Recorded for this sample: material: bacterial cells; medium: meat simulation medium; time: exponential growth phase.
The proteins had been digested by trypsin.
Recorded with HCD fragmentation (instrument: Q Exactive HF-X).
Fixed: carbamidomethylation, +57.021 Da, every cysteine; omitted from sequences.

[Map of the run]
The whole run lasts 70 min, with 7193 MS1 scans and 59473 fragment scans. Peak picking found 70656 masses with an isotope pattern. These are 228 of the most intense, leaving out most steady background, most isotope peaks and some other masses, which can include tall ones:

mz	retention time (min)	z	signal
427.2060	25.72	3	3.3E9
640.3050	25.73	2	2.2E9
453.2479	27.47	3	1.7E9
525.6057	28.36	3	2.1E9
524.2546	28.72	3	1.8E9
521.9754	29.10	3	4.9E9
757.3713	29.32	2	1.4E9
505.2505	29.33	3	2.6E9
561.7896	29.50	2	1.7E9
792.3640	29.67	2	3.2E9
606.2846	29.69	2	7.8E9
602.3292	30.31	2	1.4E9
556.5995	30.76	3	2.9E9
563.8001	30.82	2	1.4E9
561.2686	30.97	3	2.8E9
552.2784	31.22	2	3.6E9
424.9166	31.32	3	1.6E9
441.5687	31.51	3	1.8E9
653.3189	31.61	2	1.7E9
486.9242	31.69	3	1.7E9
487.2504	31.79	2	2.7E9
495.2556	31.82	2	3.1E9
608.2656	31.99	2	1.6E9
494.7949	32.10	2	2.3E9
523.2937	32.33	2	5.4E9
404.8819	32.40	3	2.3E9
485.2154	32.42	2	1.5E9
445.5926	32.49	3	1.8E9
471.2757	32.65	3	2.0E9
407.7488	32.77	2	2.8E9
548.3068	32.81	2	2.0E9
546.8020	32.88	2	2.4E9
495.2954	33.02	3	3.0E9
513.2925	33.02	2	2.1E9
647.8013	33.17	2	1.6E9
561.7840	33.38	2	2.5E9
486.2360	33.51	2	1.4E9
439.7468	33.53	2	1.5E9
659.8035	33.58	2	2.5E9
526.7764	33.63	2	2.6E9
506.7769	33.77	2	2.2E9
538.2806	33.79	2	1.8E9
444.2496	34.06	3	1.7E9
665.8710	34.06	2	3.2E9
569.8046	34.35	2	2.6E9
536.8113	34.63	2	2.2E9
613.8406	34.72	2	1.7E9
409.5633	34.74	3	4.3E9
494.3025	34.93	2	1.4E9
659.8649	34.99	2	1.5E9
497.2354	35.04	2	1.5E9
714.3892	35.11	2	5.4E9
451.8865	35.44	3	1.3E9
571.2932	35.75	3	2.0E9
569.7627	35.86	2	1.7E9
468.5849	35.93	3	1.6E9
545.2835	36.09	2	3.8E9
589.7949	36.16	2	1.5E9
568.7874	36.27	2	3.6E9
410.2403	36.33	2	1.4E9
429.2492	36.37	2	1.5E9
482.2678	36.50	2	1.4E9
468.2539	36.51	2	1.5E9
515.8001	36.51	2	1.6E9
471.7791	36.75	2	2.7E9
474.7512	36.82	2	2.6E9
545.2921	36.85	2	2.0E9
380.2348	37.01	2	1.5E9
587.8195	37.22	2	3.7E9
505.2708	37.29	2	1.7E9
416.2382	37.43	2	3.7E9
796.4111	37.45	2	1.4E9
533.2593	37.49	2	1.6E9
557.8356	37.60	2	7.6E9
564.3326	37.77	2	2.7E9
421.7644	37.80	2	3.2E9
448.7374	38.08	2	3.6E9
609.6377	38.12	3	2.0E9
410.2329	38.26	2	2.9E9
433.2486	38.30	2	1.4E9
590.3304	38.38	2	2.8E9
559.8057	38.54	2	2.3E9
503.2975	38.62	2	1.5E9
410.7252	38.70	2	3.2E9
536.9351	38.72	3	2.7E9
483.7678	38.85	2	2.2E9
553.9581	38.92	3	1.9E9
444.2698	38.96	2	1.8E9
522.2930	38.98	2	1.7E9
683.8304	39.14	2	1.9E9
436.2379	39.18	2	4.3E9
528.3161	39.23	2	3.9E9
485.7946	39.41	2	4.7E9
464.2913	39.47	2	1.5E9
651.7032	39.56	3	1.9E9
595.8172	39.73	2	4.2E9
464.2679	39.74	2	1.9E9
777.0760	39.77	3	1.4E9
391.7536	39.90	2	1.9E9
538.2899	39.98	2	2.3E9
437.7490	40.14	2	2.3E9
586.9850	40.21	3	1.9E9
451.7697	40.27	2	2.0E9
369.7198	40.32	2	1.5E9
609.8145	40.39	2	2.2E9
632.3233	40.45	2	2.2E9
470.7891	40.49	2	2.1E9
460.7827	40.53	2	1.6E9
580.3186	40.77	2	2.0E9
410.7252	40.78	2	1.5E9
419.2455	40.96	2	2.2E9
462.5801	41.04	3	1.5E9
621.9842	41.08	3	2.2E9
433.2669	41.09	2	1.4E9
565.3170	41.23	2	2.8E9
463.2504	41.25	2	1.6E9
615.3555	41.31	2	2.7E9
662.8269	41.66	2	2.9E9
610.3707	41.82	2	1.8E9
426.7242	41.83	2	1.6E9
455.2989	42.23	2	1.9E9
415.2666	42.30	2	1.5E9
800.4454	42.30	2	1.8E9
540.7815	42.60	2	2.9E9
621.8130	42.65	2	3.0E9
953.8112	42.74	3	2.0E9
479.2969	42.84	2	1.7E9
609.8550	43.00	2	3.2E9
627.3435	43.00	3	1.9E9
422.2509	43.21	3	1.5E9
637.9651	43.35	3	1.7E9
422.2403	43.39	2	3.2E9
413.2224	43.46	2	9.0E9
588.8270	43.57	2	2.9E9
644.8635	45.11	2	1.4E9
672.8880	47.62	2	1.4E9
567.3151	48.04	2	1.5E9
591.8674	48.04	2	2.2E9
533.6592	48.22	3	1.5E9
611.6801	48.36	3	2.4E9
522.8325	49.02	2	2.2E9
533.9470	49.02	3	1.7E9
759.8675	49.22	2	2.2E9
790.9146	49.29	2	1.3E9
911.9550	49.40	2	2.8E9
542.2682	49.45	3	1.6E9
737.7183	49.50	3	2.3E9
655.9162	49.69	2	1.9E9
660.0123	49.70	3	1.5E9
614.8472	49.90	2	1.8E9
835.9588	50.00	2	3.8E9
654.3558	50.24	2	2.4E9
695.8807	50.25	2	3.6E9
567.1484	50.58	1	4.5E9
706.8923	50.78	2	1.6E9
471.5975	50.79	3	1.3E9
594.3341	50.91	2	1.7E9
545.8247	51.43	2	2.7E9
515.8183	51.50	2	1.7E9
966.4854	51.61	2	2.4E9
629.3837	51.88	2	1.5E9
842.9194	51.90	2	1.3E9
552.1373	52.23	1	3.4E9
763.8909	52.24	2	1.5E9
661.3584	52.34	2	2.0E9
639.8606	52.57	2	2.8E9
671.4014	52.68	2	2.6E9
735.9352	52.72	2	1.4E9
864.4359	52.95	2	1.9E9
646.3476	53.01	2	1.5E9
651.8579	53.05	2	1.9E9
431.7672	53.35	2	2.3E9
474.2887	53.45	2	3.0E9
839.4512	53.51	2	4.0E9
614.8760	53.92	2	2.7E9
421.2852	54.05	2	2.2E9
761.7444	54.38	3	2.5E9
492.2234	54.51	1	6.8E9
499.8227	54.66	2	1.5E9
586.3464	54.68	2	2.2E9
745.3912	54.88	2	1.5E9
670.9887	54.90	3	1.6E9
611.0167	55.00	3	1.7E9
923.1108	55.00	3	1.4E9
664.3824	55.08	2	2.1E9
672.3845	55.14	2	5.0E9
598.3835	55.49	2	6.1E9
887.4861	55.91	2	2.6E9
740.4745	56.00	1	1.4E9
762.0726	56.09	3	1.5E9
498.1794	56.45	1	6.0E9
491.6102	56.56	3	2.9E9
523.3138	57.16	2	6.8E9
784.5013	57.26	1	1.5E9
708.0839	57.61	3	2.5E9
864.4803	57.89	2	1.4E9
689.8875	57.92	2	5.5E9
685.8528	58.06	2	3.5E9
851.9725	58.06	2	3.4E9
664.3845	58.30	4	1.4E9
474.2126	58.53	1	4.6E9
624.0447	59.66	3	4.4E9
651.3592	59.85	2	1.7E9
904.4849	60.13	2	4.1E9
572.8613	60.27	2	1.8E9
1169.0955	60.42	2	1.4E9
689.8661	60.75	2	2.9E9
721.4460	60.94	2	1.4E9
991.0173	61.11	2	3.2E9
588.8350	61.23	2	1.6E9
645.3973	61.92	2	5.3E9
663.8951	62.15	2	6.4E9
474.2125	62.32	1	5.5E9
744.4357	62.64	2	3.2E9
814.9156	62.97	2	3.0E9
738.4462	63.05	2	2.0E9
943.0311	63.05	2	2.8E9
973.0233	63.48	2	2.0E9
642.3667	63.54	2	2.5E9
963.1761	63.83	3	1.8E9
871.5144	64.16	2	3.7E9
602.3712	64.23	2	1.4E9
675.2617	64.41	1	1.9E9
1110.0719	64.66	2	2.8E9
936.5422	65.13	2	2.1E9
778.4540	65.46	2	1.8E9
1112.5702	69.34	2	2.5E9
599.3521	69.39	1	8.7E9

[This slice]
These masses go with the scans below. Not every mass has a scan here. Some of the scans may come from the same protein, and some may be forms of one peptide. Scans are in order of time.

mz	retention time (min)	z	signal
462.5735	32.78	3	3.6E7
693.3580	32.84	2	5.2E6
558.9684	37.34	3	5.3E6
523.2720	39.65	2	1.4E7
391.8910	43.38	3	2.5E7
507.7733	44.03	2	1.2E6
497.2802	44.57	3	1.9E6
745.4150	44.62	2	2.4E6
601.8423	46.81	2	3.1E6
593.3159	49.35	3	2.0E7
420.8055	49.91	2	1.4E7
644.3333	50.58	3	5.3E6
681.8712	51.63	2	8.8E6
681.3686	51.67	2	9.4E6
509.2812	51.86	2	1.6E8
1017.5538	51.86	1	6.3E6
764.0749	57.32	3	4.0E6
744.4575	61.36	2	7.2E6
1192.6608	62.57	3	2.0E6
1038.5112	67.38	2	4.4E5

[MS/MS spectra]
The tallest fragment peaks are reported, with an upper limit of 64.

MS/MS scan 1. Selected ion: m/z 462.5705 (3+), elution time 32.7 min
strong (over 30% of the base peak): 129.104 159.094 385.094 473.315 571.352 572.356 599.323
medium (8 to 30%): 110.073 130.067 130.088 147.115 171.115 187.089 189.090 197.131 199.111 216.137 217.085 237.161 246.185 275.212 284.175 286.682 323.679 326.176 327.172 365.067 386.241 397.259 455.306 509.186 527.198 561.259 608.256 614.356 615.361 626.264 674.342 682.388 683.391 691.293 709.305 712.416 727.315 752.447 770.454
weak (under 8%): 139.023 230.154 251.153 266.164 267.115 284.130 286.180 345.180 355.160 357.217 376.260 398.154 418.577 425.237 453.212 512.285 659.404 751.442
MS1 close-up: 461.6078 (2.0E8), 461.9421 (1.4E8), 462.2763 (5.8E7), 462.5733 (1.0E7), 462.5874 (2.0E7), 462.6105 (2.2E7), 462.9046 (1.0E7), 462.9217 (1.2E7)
Assigned peaks:
y1: 147.12
y2: 275.21
y3: 376.26
y4: 473.32
y4++: 237.16
y5: 659.40
b3: 398.15
b4: 527.20
b5: 626.26
b6: 727.32
y1-H2O: 129.10
y1-NH3: 130.09
y4-H2O: 455.31
b4-H2O: 509.19
b5-H2O: 608.26
b6-H2O: 709.31
b6-H2O++: 355.16
imm(H): 110.07
imm(W): 159.09
Match: EMHEVTWPTKK
Certainty: 0.90
Other possibilities: none
Source protein: Protein translocase subunit SecE (secE, A0AAW8RE64)

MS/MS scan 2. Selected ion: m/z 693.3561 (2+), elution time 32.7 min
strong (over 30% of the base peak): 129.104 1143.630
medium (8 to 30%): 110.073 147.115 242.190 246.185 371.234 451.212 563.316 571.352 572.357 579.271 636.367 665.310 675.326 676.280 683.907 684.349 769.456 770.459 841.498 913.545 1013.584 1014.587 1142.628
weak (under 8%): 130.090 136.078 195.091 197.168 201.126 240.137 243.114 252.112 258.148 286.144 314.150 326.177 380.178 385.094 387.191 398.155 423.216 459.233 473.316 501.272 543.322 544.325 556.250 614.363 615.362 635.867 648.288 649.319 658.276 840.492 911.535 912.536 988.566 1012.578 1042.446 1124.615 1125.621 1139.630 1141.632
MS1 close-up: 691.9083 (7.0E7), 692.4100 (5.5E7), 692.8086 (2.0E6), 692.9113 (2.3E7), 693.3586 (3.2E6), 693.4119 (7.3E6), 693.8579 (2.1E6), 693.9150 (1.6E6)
The same neutral mass as scan 1, at another charge and at about the same time. Recurring here: scan 1's b3, y1 and y4.
Assigned peaks:
y1: 147.12
y4: 473.32
y8: 988.57
y9: 1125.62
y9++: 563.32
b3: 398.16
b9++: 556.25
y1-H2O: 129.10
y1-NH3: 130.09
y7-H2O: 841.50
precursor-H2O++: 684.35
imm(H): 110.07
Match: EMHEVTWPTKK
Certainty: 0.90
Other possibilities: none
Source protein: Protein translocase subunit SecE (secE, A0AAW8RE64)
Probably mixed in: IKETAAPTPVEVK (2+), giving b2 242.19, y2 246.19, b3 371.23, b5 543.32, y5 571.35, b6 614.36, y7 769.46, y8 840.49, y9 911.54, y10 1012.58, y11 1141.63

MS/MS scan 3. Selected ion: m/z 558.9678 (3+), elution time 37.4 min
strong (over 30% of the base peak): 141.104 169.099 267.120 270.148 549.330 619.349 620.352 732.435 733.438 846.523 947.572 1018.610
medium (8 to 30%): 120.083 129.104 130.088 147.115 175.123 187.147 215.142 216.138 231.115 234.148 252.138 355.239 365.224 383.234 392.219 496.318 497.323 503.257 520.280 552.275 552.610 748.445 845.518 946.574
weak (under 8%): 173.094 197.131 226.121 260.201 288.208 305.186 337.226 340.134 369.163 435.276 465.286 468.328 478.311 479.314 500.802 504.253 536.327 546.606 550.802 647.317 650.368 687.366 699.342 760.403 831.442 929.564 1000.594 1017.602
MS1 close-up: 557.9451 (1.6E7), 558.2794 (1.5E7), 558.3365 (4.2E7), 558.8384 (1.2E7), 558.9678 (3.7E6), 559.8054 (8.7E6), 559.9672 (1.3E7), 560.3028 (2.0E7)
Assigned peaks:
y6: 647.32
y7: 760.40
y8: 831.44
y13++: 687.37
Match: TTVIDADKAISEGQAR
Certainty: 0.90
Other possibilities: none
Source protein: Cell wall elongation regulator TseB-like domain-containing protein (CKN69_10400, A0A2R8A120)

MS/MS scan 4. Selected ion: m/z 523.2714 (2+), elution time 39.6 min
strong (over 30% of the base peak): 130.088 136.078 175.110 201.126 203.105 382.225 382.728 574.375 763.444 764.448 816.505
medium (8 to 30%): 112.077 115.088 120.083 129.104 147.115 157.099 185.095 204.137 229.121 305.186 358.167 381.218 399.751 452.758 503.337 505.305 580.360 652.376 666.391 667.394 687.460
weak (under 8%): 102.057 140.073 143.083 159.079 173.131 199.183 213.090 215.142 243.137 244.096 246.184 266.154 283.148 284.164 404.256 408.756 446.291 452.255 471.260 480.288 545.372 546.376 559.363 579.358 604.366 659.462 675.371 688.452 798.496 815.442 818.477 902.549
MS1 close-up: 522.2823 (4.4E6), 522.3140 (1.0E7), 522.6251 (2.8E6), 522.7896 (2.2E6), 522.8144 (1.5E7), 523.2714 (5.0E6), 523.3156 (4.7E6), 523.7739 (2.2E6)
Assigned peaks:
y1: 147.12
y2: 204.14
y3: 305.19
y4: 404.26
y5: 505.31
y6: 652.38
y7: 815.44
y1-H2O: 129.10
y1-NH3: 130.09
b2-H2O: 213.09
a1: 102.06
a2: 203.11
imm(F): 120.08
imm(Y): 136.08
Match: ETYFTVTGK
Certainty: 0.99
Other possibilities: none
Source protein: Cell wall elongation regulator TseB-like domain-containing protein (CKN69_10400, A0A2R8A120)
Probably mixed in: DIELASLRK (2+), giving b2 229.12, b3 358.17, y4 503.34, y5 574.38, y6 687.46, y7 816.51

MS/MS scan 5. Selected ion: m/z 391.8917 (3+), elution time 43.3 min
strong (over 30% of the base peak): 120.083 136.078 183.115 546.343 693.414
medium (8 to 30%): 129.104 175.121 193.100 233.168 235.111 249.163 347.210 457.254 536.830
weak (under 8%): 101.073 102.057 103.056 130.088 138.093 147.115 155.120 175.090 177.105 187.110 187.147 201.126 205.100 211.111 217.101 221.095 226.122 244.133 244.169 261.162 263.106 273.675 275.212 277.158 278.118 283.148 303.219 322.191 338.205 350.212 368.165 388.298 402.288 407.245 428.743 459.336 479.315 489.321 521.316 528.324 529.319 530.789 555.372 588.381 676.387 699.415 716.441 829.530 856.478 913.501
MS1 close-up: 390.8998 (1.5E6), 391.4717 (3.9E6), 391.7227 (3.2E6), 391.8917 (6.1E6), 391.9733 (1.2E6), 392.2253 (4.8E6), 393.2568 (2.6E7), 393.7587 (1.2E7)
Assigned peaks:
y1: 175.12
y2: 303.22
y3: 402.29
y4: 489.32
y5: 546.34
y5++: 273.68
y6: 693.41
y6++: 347.21
y7: 856.48
y7++: 428.74
y8: 913.50
y8++: 457.25
y9++: 530.79
b2: 261.16
y5-NH3: 529.32
y6-NH3: 676.39
y6-H2O++: 338.21
a2: 233.17
int(FG-CO): 177.11
int(SV): 187.11
int(GY-CO): 193.10
int(FG): 205.10
int(GY): 221.10
int(GSV-H2O): 226.12
int(GSV): 244.13
int(FGY): 368.17
imm(F): 120.08
imm(Y): 136.08
Match: LFGYFGSVKR
Certainty: 0.99
Other possibilities: none
Source protein: Protein translocase subunit SecE (secE, A0AAW8RE64)
Probably mixed in: EVDFDKLQEAIKK (4+), giving y1 147.12, y2 275.21, y3 388.30, y4 459.34, y5 588.38, y6 716.44, y7 829.53

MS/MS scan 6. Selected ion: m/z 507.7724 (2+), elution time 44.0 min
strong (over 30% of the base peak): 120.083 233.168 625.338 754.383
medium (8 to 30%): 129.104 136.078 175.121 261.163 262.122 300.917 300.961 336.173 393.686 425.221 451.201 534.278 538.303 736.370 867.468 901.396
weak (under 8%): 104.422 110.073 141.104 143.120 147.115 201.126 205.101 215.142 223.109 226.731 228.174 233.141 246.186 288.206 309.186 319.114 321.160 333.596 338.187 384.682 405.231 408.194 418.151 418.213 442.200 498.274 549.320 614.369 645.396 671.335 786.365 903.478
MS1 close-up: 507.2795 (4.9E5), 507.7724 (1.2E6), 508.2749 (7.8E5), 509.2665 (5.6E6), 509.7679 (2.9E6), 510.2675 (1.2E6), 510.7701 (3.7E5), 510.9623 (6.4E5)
Assigned peaks:
y1: 175.12
y2: 338.19
y3: 425.22
y4: 538.30
y5: 625.34
y6: 754.38
y7: 867.47
b2: 261.16
y2-NH3: 321.16
y3-NH3: 408.19
y6-H2O: 736.37
a2: 233.17
int(SL): 201.13
imm(F): 120.08
imm(Y): 136.08
Match: FLESLSYR
Certainty: 0.99
Other possibilities: none
Source protein: Heme response regulator HssR (CKN69_07850, A0A2R8A074)

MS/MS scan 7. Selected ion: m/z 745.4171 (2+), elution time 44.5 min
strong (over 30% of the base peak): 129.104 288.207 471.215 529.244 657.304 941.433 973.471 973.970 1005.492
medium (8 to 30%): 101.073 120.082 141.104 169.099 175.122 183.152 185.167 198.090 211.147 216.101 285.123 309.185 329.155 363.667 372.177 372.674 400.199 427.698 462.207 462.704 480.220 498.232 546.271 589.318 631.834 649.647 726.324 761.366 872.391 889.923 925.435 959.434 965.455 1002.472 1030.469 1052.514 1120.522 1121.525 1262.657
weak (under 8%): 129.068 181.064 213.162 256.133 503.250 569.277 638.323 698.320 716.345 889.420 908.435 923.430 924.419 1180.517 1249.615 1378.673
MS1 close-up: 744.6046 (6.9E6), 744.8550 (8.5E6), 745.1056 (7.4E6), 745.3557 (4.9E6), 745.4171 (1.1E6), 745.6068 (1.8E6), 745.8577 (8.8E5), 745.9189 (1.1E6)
Assigned peaks:
y5: 638.32
y8: 1052.51
y10: 1262.66
y10++: 631.83
b2-NH3: 211.15
Match: KVPIWEVAYQEK
Certainty: 0.90
Other possibilities: none
Source protein: Cell wall elongation regulator TseB-like domain-containing protein (CKN69_10400, A0A2R8A120)

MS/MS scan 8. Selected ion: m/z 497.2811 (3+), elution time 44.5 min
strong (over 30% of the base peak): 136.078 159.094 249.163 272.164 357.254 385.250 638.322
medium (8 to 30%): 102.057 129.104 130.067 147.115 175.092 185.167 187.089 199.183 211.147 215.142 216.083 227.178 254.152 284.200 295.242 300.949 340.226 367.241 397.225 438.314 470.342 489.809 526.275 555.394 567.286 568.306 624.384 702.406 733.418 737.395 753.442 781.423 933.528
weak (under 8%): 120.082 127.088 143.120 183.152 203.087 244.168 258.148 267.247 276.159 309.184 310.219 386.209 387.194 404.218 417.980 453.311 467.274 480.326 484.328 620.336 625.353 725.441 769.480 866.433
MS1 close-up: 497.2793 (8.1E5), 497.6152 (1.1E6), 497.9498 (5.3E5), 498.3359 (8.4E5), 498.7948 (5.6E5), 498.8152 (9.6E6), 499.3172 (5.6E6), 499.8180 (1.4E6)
Assigned peaks:
y1: 147.12
y2: 276.16
y3: 404.22
y4: 567.29
y5: 638.32
y6: 737.40
y7: 866.43
b4: 438.31
b5: 624.38
b6: 753.44
y1-H2O: 129.10
y2-H2O: 258.15
y2-NH3++: 130.07
y3-H2O: 386.21
y3-NH3: 387.19
b2-NH3: 211.15
a6: 725.44
int(VPI): 310.22
int(PIWE): 526.28
imm(E): 102.06
imm(Y): 136.08
imm(W): 159.09
Match: KVPIWEVAYQEK
Certainty: 0.99
Other possibilities: none
Source protein: Cell wall elongation regulator TseB-like domain-containing protein (CKN69_10400, A0A2R8A120)

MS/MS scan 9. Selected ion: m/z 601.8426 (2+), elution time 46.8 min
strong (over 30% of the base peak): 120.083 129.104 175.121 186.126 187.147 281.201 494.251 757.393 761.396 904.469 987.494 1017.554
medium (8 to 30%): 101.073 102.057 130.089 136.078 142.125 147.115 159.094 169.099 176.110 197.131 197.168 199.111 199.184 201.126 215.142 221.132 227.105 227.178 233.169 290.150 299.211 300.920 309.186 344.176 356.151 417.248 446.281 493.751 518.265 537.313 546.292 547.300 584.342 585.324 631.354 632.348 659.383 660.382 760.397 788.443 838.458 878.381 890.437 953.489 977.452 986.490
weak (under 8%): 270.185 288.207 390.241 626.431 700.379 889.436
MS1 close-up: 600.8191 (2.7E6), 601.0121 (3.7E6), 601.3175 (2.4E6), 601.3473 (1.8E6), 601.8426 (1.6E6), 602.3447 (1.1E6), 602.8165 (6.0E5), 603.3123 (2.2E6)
Assigned peaks:
y1: 147.12
y4: 390.24
y5: 537.31
y6: 700.38
y7: 757.39
y8: 904.47
y9: 1017.55
b2: 186.13
b3: 299.21
b4: 446.28
y1-H2O: 129.10
y1-NH3: 130.09
b2-NH3: 169.10
b3-H2O: 281.20
imm(F): 120.08
imm(Y): 136.08
Match: GKLFGYFGSVK
Certainty: 0.99
Other possibilities: none
Source protein: Protein translocase subunit SecE (secE, A0AAW8RE64)
Probably mixed in: LTPEELVEDR (2+), giving y1 175.12, b2 215.14, y2 290.15, y4 518.27, y5 631.35, y6 760.40, y7 889.44, y8 986.49

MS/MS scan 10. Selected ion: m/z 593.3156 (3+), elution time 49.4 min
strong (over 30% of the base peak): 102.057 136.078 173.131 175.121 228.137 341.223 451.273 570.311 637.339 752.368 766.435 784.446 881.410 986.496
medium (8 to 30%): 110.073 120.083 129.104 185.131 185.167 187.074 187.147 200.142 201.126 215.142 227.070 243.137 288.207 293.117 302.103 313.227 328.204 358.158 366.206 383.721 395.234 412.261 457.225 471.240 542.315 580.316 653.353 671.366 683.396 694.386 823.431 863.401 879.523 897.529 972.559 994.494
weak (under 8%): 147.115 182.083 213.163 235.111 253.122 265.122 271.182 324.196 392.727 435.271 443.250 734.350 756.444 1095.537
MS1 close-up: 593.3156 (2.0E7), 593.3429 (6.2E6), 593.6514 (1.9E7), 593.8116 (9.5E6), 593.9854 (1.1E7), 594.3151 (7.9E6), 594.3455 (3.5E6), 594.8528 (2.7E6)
Assigned peaks:
y1: 175.12
y2: 288.21
y3: 451.27
y4: 580.32
y5: 637.34
y6: 752.37
y7: 881.41
y8: 994.49
y9: 1095.54
b4: 471.24
b5: 570.31
b6: 683.40
b7: 784.45
b7++: 392.73
b8: 897.53
y2-NH3: 271.18
y6-H2O: 734.35
y7-H2O: 863.40
b7-H2O: 766.44
b7-H2O++: 383.72
b8-H2O: 879.52
a5: 542.32
int(VI-CO): 185.17
int(GE): 187.07
int(IT-CO): 187.15
int(VI): 213.16
int(IT): 215.14
int(LE): 243.14
int(EY-CO): 265.12
int(EY): 293.12
int(EDG): 302.10
int(GYH): 358.16
int(GYHV): 457.23
imm(E): 102.06
imm(H): 110.07
imm(Y): 136.08
Match: LGYHVITLEDGEYIR
Certainty: 0.99
Other possibilities: none
Source protein: Cell wall elongation regulator TseB-like domain-containing protein (CKN69_10400, A0A2R8A120)

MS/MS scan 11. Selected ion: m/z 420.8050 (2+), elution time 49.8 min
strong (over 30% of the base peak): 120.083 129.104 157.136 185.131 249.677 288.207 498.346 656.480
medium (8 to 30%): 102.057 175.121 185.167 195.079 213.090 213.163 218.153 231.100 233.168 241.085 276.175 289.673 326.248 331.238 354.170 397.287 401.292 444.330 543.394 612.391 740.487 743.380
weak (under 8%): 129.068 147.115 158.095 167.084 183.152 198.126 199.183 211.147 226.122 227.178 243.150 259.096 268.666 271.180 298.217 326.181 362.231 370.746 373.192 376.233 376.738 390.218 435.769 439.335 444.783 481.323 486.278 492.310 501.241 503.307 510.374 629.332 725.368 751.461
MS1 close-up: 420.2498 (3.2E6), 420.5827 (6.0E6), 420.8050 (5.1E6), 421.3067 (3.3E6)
Assigned peaks:
y1: 147.12
y2: 218.15
y3: 331.24
y5: 543.39
y6: 656.48
b2: 185.13
b3: 298.22
b4: 397.29
b5: 510.37
y1-H2O: 129.10
a2: 157.14
int(IIV): 326.25
int(IIVI): 439.34
Match: AIIVIIAK
Certainty: 0.99
Other possibilities: none
Source protein: Cell wall elongation regulator TseB-like domain-containing protein (CKN69_10400, A0A2R8A120)
Probably mixed in: EELFKNPLLR (3+), giving y1 175.12, b2 259.10, y2 288.21, y3 401.29, y4 498.35, y5 612.39, y6 740.49

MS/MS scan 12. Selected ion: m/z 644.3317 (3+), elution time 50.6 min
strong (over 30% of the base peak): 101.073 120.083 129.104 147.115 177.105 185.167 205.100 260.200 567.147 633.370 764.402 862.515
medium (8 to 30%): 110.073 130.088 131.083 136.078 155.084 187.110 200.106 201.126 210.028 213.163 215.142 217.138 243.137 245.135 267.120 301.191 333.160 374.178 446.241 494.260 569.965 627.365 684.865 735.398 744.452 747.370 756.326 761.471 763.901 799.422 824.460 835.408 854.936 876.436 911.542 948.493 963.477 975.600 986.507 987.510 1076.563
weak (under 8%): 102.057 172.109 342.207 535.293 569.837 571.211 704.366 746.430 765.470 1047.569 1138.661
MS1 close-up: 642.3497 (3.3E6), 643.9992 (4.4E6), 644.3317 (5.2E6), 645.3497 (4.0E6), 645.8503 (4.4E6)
Assigned peaks:
y1: 147.12
y2: 260.20
y5: 633.37
y6: 761.47
y7: 862.52
y8: 975.60
y9: 1138.66
y9++: 569.84
y11++: 684.87
y13++: 763.90
y14++: 799.42
b2: 205.10
b3: 333.16
y1-H2O: 129.10
y1-NH3: 130.09
y15-NH3++: 854.94
a2: 177.11
int(QA-CO): 172.11
int(QA): 200.11
int(IT): 215.14
int(EL): 243.14
int(PFE): 374.18
imm(Q): 101.07
imm(E): 102.06
imm(F): 120.08
imm(Y): 136.08
y13++ 13C: 764.40
Match: GFQAGTDDYITKPFELK selected as M+1
Certainty: 0.98
Other possibilities: none
Source protein: Heme response regulator HssR (CKN69_07850, A0A2R8A074)

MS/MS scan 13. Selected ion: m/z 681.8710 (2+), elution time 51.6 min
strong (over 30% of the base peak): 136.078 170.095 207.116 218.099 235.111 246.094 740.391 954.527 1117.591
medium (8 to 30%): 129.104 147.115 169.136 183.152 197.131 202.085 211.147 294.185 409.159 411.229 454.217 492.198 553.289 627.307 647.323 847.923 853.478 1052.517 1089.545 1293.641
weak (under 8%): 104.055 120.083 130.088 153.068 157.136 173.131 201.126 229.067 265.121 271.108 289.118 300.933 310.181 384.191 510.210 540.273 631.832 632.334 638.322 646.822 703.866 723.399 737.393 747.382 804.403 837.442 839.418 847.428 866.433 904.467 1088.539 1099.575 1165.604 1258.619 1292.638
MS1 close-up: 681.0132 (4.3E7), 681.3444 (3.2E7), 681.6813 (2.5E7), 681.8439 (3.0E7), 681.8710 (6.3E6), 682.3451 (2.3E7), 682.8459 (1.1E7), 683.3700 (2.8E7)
Assigned peaks:
y1: 147.12
y5: 638.32
y6: 737.39
y7: 866.43
y8: 1052.52
y9: 1165.60
y10++: 631.83
b2: 197.13
y1-H2O: 129.10
y1-NH3: 130.09
a2: 169.14
imm(Y): 136.08
y10++ 13C: 632.33
Match: VPIWEVAYQEK selected as M+1
Certainty: 0.95
Other possibilities: none
Source protein: Cell wall elongation regulator TseB-like domain-containing protein (CKN69_10400, A0A2R8A120)

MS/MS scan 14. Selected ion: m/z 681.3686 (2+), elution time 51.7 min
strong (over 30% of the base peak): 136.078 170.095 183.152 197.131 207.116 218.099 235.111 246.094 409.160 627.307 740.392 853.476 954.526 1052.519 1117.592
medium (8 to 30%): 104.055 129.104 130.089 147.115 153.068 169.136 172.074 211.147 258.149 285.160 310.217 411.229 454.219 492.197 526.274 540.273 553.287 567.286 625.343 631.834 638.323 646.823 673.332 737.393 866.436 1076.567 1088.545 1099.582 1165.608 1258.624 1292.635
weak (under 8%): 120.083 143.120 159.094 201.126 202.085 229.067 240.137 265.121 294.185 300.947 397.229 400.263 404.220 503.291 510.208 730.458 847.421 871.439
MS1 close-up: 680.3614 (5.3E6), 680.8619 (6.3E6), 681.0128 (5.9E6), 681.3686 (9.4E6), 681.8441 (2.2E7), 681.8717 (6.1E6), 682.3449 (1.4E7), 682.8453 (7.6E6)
Against scan 7, the neutral mass is about 128.10 Da lighter. Shared peaks include that scan's y5, y8 and y10++.
Assigned peaks:
y1: 147.12
y3: 404.22
y4: 567.29
y5: 638.32
y6: 737.39
y7: 866.44
y8: 1052.52
y9: 1165.61
y10++: 631.83
b2: 197.13
b3: 310.22
b5: 625.34
y1-H2O: 129.10
y1-NH3: 130.09
y2-H2O: 258.15
a2: 169.14
int(PIW): 397.23
int(PIWE): 526.27
imm(Y): 136.08
imm(W): 159.09
Match: VPIWEVAYQEK
Certainty: 0.99
Other possibilities: none
Source protein: Cell wall elongation regulator TseB-like domain-containing protein (CKN69_10400, A0A2R8A120)
Probably mixed in: NMYTIISETYK (2+), giving b2 246.09, b3 409.16, y3 411.23, b4 510.21, y4 540.27, y5 627.31, y6 740.39, y7 853.48, y8 954.53, y9 1117.59

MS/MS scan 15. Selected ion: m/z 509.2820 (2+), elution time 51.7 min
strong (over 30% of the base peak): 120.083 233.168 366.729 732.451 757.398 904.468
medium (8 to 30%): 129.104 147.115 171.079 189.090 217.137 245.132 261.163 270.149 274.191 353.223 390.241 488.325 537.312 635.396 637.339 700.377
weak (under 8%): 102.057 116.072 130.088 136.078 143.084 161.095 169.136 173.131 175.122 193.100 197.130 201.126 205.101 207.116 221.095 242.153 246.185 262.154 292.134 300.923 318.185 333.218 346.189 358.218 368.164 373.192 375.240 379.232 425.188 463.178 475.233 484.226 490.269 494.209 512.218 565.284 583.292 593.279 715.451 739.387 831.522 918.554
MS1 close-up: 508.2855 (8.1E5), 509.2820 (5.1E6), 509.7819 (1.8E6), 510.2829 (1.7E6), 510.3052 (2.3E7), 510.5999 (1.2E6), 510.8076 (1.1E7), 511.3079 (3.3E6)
Relative to scan 5, the neutral mass is about 156.10 Da lighter. Recurring here: that scan's b2. Moved by the same mass: that scan's y2 to 147.12 (y1 here), y3 to 246.19 (y2 here), y4 to 333.22 (y3 here), y5 to 390.24 (y4 here), y6 to 537.31 (y5 here).
Assigned peaks:
y1: 147.12
y2: 246.19
y3: 333.22
y4: 390.24
y5: 537.31
y6: 700.38
y7: 757.40
y8: 904.47
b2: 261.16
b3: 318.19
y1-H2O: 129.10
y1-NH3: 130.09
y7-H2O: 739.39
a2: 233.17
int(GY-CO): 193.10
int(FG): 205.10
int(GY): 221.10
int(FGS): 292.13
int(FGY): 368.16
int(GYFG): 425.19
imm(F): 120.08
imm(Y): 136.08
Match: LFGYFGSVK
Certainty: 0.99
Other possibilities: none
Source protein: Protein translocase subunit SecE (secE, A0AAW8RE64)

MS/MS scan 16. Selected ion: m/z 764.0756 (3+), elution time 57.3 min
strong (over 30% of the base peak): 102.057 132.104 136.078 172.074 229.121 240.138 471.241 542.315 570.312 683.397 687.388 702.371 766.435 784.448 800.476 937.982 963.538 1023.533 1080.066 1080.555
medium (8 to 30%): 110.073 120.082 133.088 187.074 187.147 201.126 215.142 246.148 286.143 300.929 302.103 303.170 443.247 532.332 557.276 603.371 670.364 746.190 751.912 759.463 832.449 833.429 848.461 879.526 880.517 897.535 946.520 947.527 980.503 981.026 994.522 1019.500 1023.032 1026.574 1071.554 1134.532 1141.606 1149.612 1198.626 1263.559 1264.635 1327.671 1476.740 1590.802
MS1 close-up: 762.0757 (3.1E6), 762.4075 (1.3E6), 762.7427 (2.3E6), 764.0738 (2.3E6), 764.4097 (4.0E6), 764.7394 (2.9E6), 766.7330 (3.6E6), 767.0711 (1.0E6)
Relative to scan 10, the neutral mass is about 512.28 Da heavier. Shared peaks include that scan's b4, b5, b6, b7 and b8. Moved by the same mass: that scan's y1 to 687.39 (y6 here), y2 to 800.48 (y7 here), y3 to 963.54 (y8 here), y5 to 1149.61 (y10 here), y6 to 1264.64 (y11 here).
Assigned peaks:
y1: 132.10
y2: 246.15
y3: 303.17
y6: 687.39
y7: 800.48
y8: 963.54
y10: 1149.61
y11: 1264.64
b4: 471.24
b5: 570.31
b6: 683.40
b7: 784.45
b8: 897.54
b9: 1026.57
b10: 1141.61
b11: 1198.63
b12: 1327.67
b16++: 937.98
b17++: 994.52
b18++: 1023.03
b19++: 1080.07
y2-NH3: 229.12
y3-NH3: 286.14
y6-NH3: 670.36
y8-NH3: 946.52
y19-NH3++: 1080.56
b7-H2O: 766.44
b8-H2O: 879.53
a4: 443.25
a5: 542.32
int(GN): 172.07
int(GE): 187.07
int(IT-CO): 187.15
int(IT): 215.14
int(EDG): 302.10
imm(E): 102.06
imm(H): 110.07
imm(Y): 136.08
b18++ 13C: 1023.53
Match: LGYHVITLEDGEYIRDIGNI
Certainty: 0.99
Other possibilities: none
Source protein: Cell wall elongation regulator TseB-like domain-containing protein (CKN69_10400, A0A2R8A120)

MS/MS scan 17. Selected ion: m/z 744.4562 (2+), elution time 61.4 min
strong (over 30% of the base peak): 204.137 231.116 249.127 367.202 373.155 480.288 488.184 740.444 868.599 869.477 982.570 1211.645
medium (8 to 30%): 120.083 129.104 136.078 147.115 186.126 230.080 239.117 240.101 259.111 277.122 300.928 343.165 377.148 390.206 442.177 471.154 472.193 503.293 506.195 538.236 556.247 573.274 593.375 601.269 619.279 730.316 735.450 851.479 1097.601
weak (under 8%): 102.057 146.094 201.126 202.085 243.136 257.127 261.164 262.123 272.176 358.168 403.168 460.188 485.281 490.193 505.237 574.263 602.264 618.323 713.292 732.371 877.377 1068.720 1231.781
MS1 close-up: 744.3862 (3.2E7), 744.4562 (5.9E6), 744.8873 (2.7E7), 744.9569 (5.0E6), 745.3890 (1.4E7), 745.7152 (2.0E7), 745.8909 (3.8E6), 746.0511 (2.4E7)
Assigned peaks:
y1: 147.12
y8: 868.60
y10: 1068.72
y11: 1231.78
b2: 257.13
y1-H2O: 129.10
y2-NH3: 201.13
b2-H2O: 239.12
b2-NH3: 240.10
b3-NH3: 403.17
precursor-H2O++: 735.45
imm(Y): 136.08
Match: QQYSIPIILLTAK
Certainty: 0.90
Other possibilities: none
Source protein: Heme response regulator HssR (CKN69_07850, A0A2R8A074)
Probably mixed in: EFNDIEFILYGK (2+), giving y2 204.14, b2 277.12, y3 367.20, y4 480.29, b4 506.20, y5 593.38, b5 619.28, y6 740.44, y8 982.57, y9 1097.60, y10 1211.65

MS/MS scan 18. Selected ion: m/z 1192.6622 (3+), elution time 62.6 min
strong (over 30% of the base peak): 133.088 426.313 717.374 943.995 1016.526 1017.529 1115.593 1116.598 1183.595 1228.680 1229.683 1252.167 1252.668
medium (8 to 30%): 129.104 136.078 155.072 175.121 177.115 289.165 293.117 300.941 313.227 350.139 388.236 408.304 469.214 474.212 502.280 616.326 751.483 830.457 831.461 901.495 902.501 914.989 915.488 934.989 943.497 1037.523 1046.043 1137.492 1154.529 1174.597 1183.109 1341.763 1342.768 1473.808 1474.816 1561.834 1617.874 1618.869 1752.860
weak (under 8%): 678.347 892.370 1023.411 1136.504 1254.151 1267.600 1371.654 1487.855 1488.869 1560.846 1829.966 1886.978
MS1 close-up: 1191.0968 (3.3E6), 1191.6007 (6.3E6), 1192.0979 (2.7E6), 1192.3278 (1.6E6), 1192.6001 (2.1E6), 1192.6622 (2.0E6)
Assigned peaks: none
Match: no confident match

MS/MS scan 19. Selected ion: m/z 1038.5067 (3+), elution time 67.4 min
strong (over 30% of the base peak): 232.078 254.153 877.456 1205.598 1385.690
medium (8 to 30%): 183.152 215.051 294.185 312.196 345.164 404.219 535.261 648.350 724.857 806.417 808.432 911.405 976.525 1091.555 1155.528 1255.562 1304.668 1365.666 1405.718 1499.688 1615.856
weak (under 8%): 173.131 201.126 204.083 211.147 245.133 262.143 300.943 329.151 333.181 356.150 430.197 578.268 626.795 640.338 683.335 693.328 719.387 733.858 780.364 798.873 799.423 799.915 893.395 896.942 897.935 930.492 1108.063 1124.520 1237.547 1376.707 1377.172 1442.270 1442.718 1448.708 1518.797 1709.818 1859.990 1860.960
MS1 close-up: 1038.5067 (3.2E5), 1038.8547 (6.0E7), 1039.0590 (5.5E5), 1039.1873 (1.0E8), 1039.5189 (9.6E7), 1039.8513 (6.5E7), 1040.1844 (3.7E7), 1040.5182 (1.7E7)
Assigned peaks: none
Match: none found

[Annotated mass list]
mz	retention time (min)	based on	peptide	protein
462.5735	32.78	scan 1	EMHEVTWPTKK	secE
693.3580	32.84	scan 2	EMHEVTWPTKK	secE
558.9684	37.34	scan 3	TTVIDADKAISEGQAR	Cell wall elongation regulator TseB-like domain-containing protein (A0A2R8A120)
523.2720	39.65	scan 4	ETYFTVTGK	Cell wall elongation regulator TseB-like domain-containing protein (A0A2R8A120)
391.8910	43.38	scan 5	LFGYFGSVKR	secE
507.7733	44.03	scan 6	FLESLSYR	Heme response regulator HssR (A0A2R8A074)
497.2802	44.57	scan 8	KVPIWEVAYQEK	Cell wall elongation regulator TseB-like domain-containing protein (A0A2R8A120)
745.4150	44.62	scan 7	KVPIWEVAYQEK	Cell wall elongation regulator TseB-like domain-containing protein (A0A2R8A120)
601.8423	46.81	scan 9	GKLFGYFGSVK	secE
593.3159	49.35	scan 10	LGYHVITLEDGEYIR	Cell wall elongation regulator TseB-like domain-containing protein (A0A2R8A120)
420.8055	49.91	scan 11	AIIVIIAK	Cell wall elongation regulator TseB-like domain-containing protein (A0A2R8A120)
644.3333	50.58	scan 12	GFQAGTDDYITKPFELK selected as M+1	Heme response regulator HssR (A0A2R8A074)
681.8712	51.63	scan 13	VPIWEVAYQEK selected as M+1	Cell wall elongation regulator TseB-like domain-containing protein (A0A2R8A120)
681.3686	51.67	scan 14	VPIWEVAYQEK	Cell wall elongation regulator TseB-like domain-containing protein (A0A2R8A120)
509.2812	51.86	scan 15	LFGYFGSVK	secE
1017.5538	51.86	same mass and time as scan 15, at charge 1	LFGYFGSVK	secE
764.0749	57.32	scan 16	LGYHVITLEDGEYIRDIGNI	Cell wall elongation regulator TseB-like domain-containing protein (A0A2R8A120)
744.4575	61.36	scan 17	QQYSIPIILLTAK	Heme response regulator HssR (A0A2R8A074)
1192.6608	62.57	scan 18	no label	-
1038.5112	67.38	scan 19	no label	-

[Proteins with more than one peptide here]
- Scans 1, 2, 5, 9 and 15: 4 peptides of Protein translocase subunit SecE (secE, A0AAW8RE64). These scans cover residues 2-24 of its 61 residues.
- Scans 3, 4, 7, 8, 10, 11, 13, 14 and 16: 7 peptides of Cell wall elongation regulator TseB-like domain-containing protein (CKN69_10400, A0A2R8A120). These scans cover residues 61-69, 75-82, 87-102, 124-135 and 139-158 of its 158 residues.
- Scans 6, 12 and 17: 3 peptides of Heme response regulator HssR (CKN69_07850, A0A2R8A074). These scans cover residues 20-27, 69-81 and 90-106 of its 223 residues.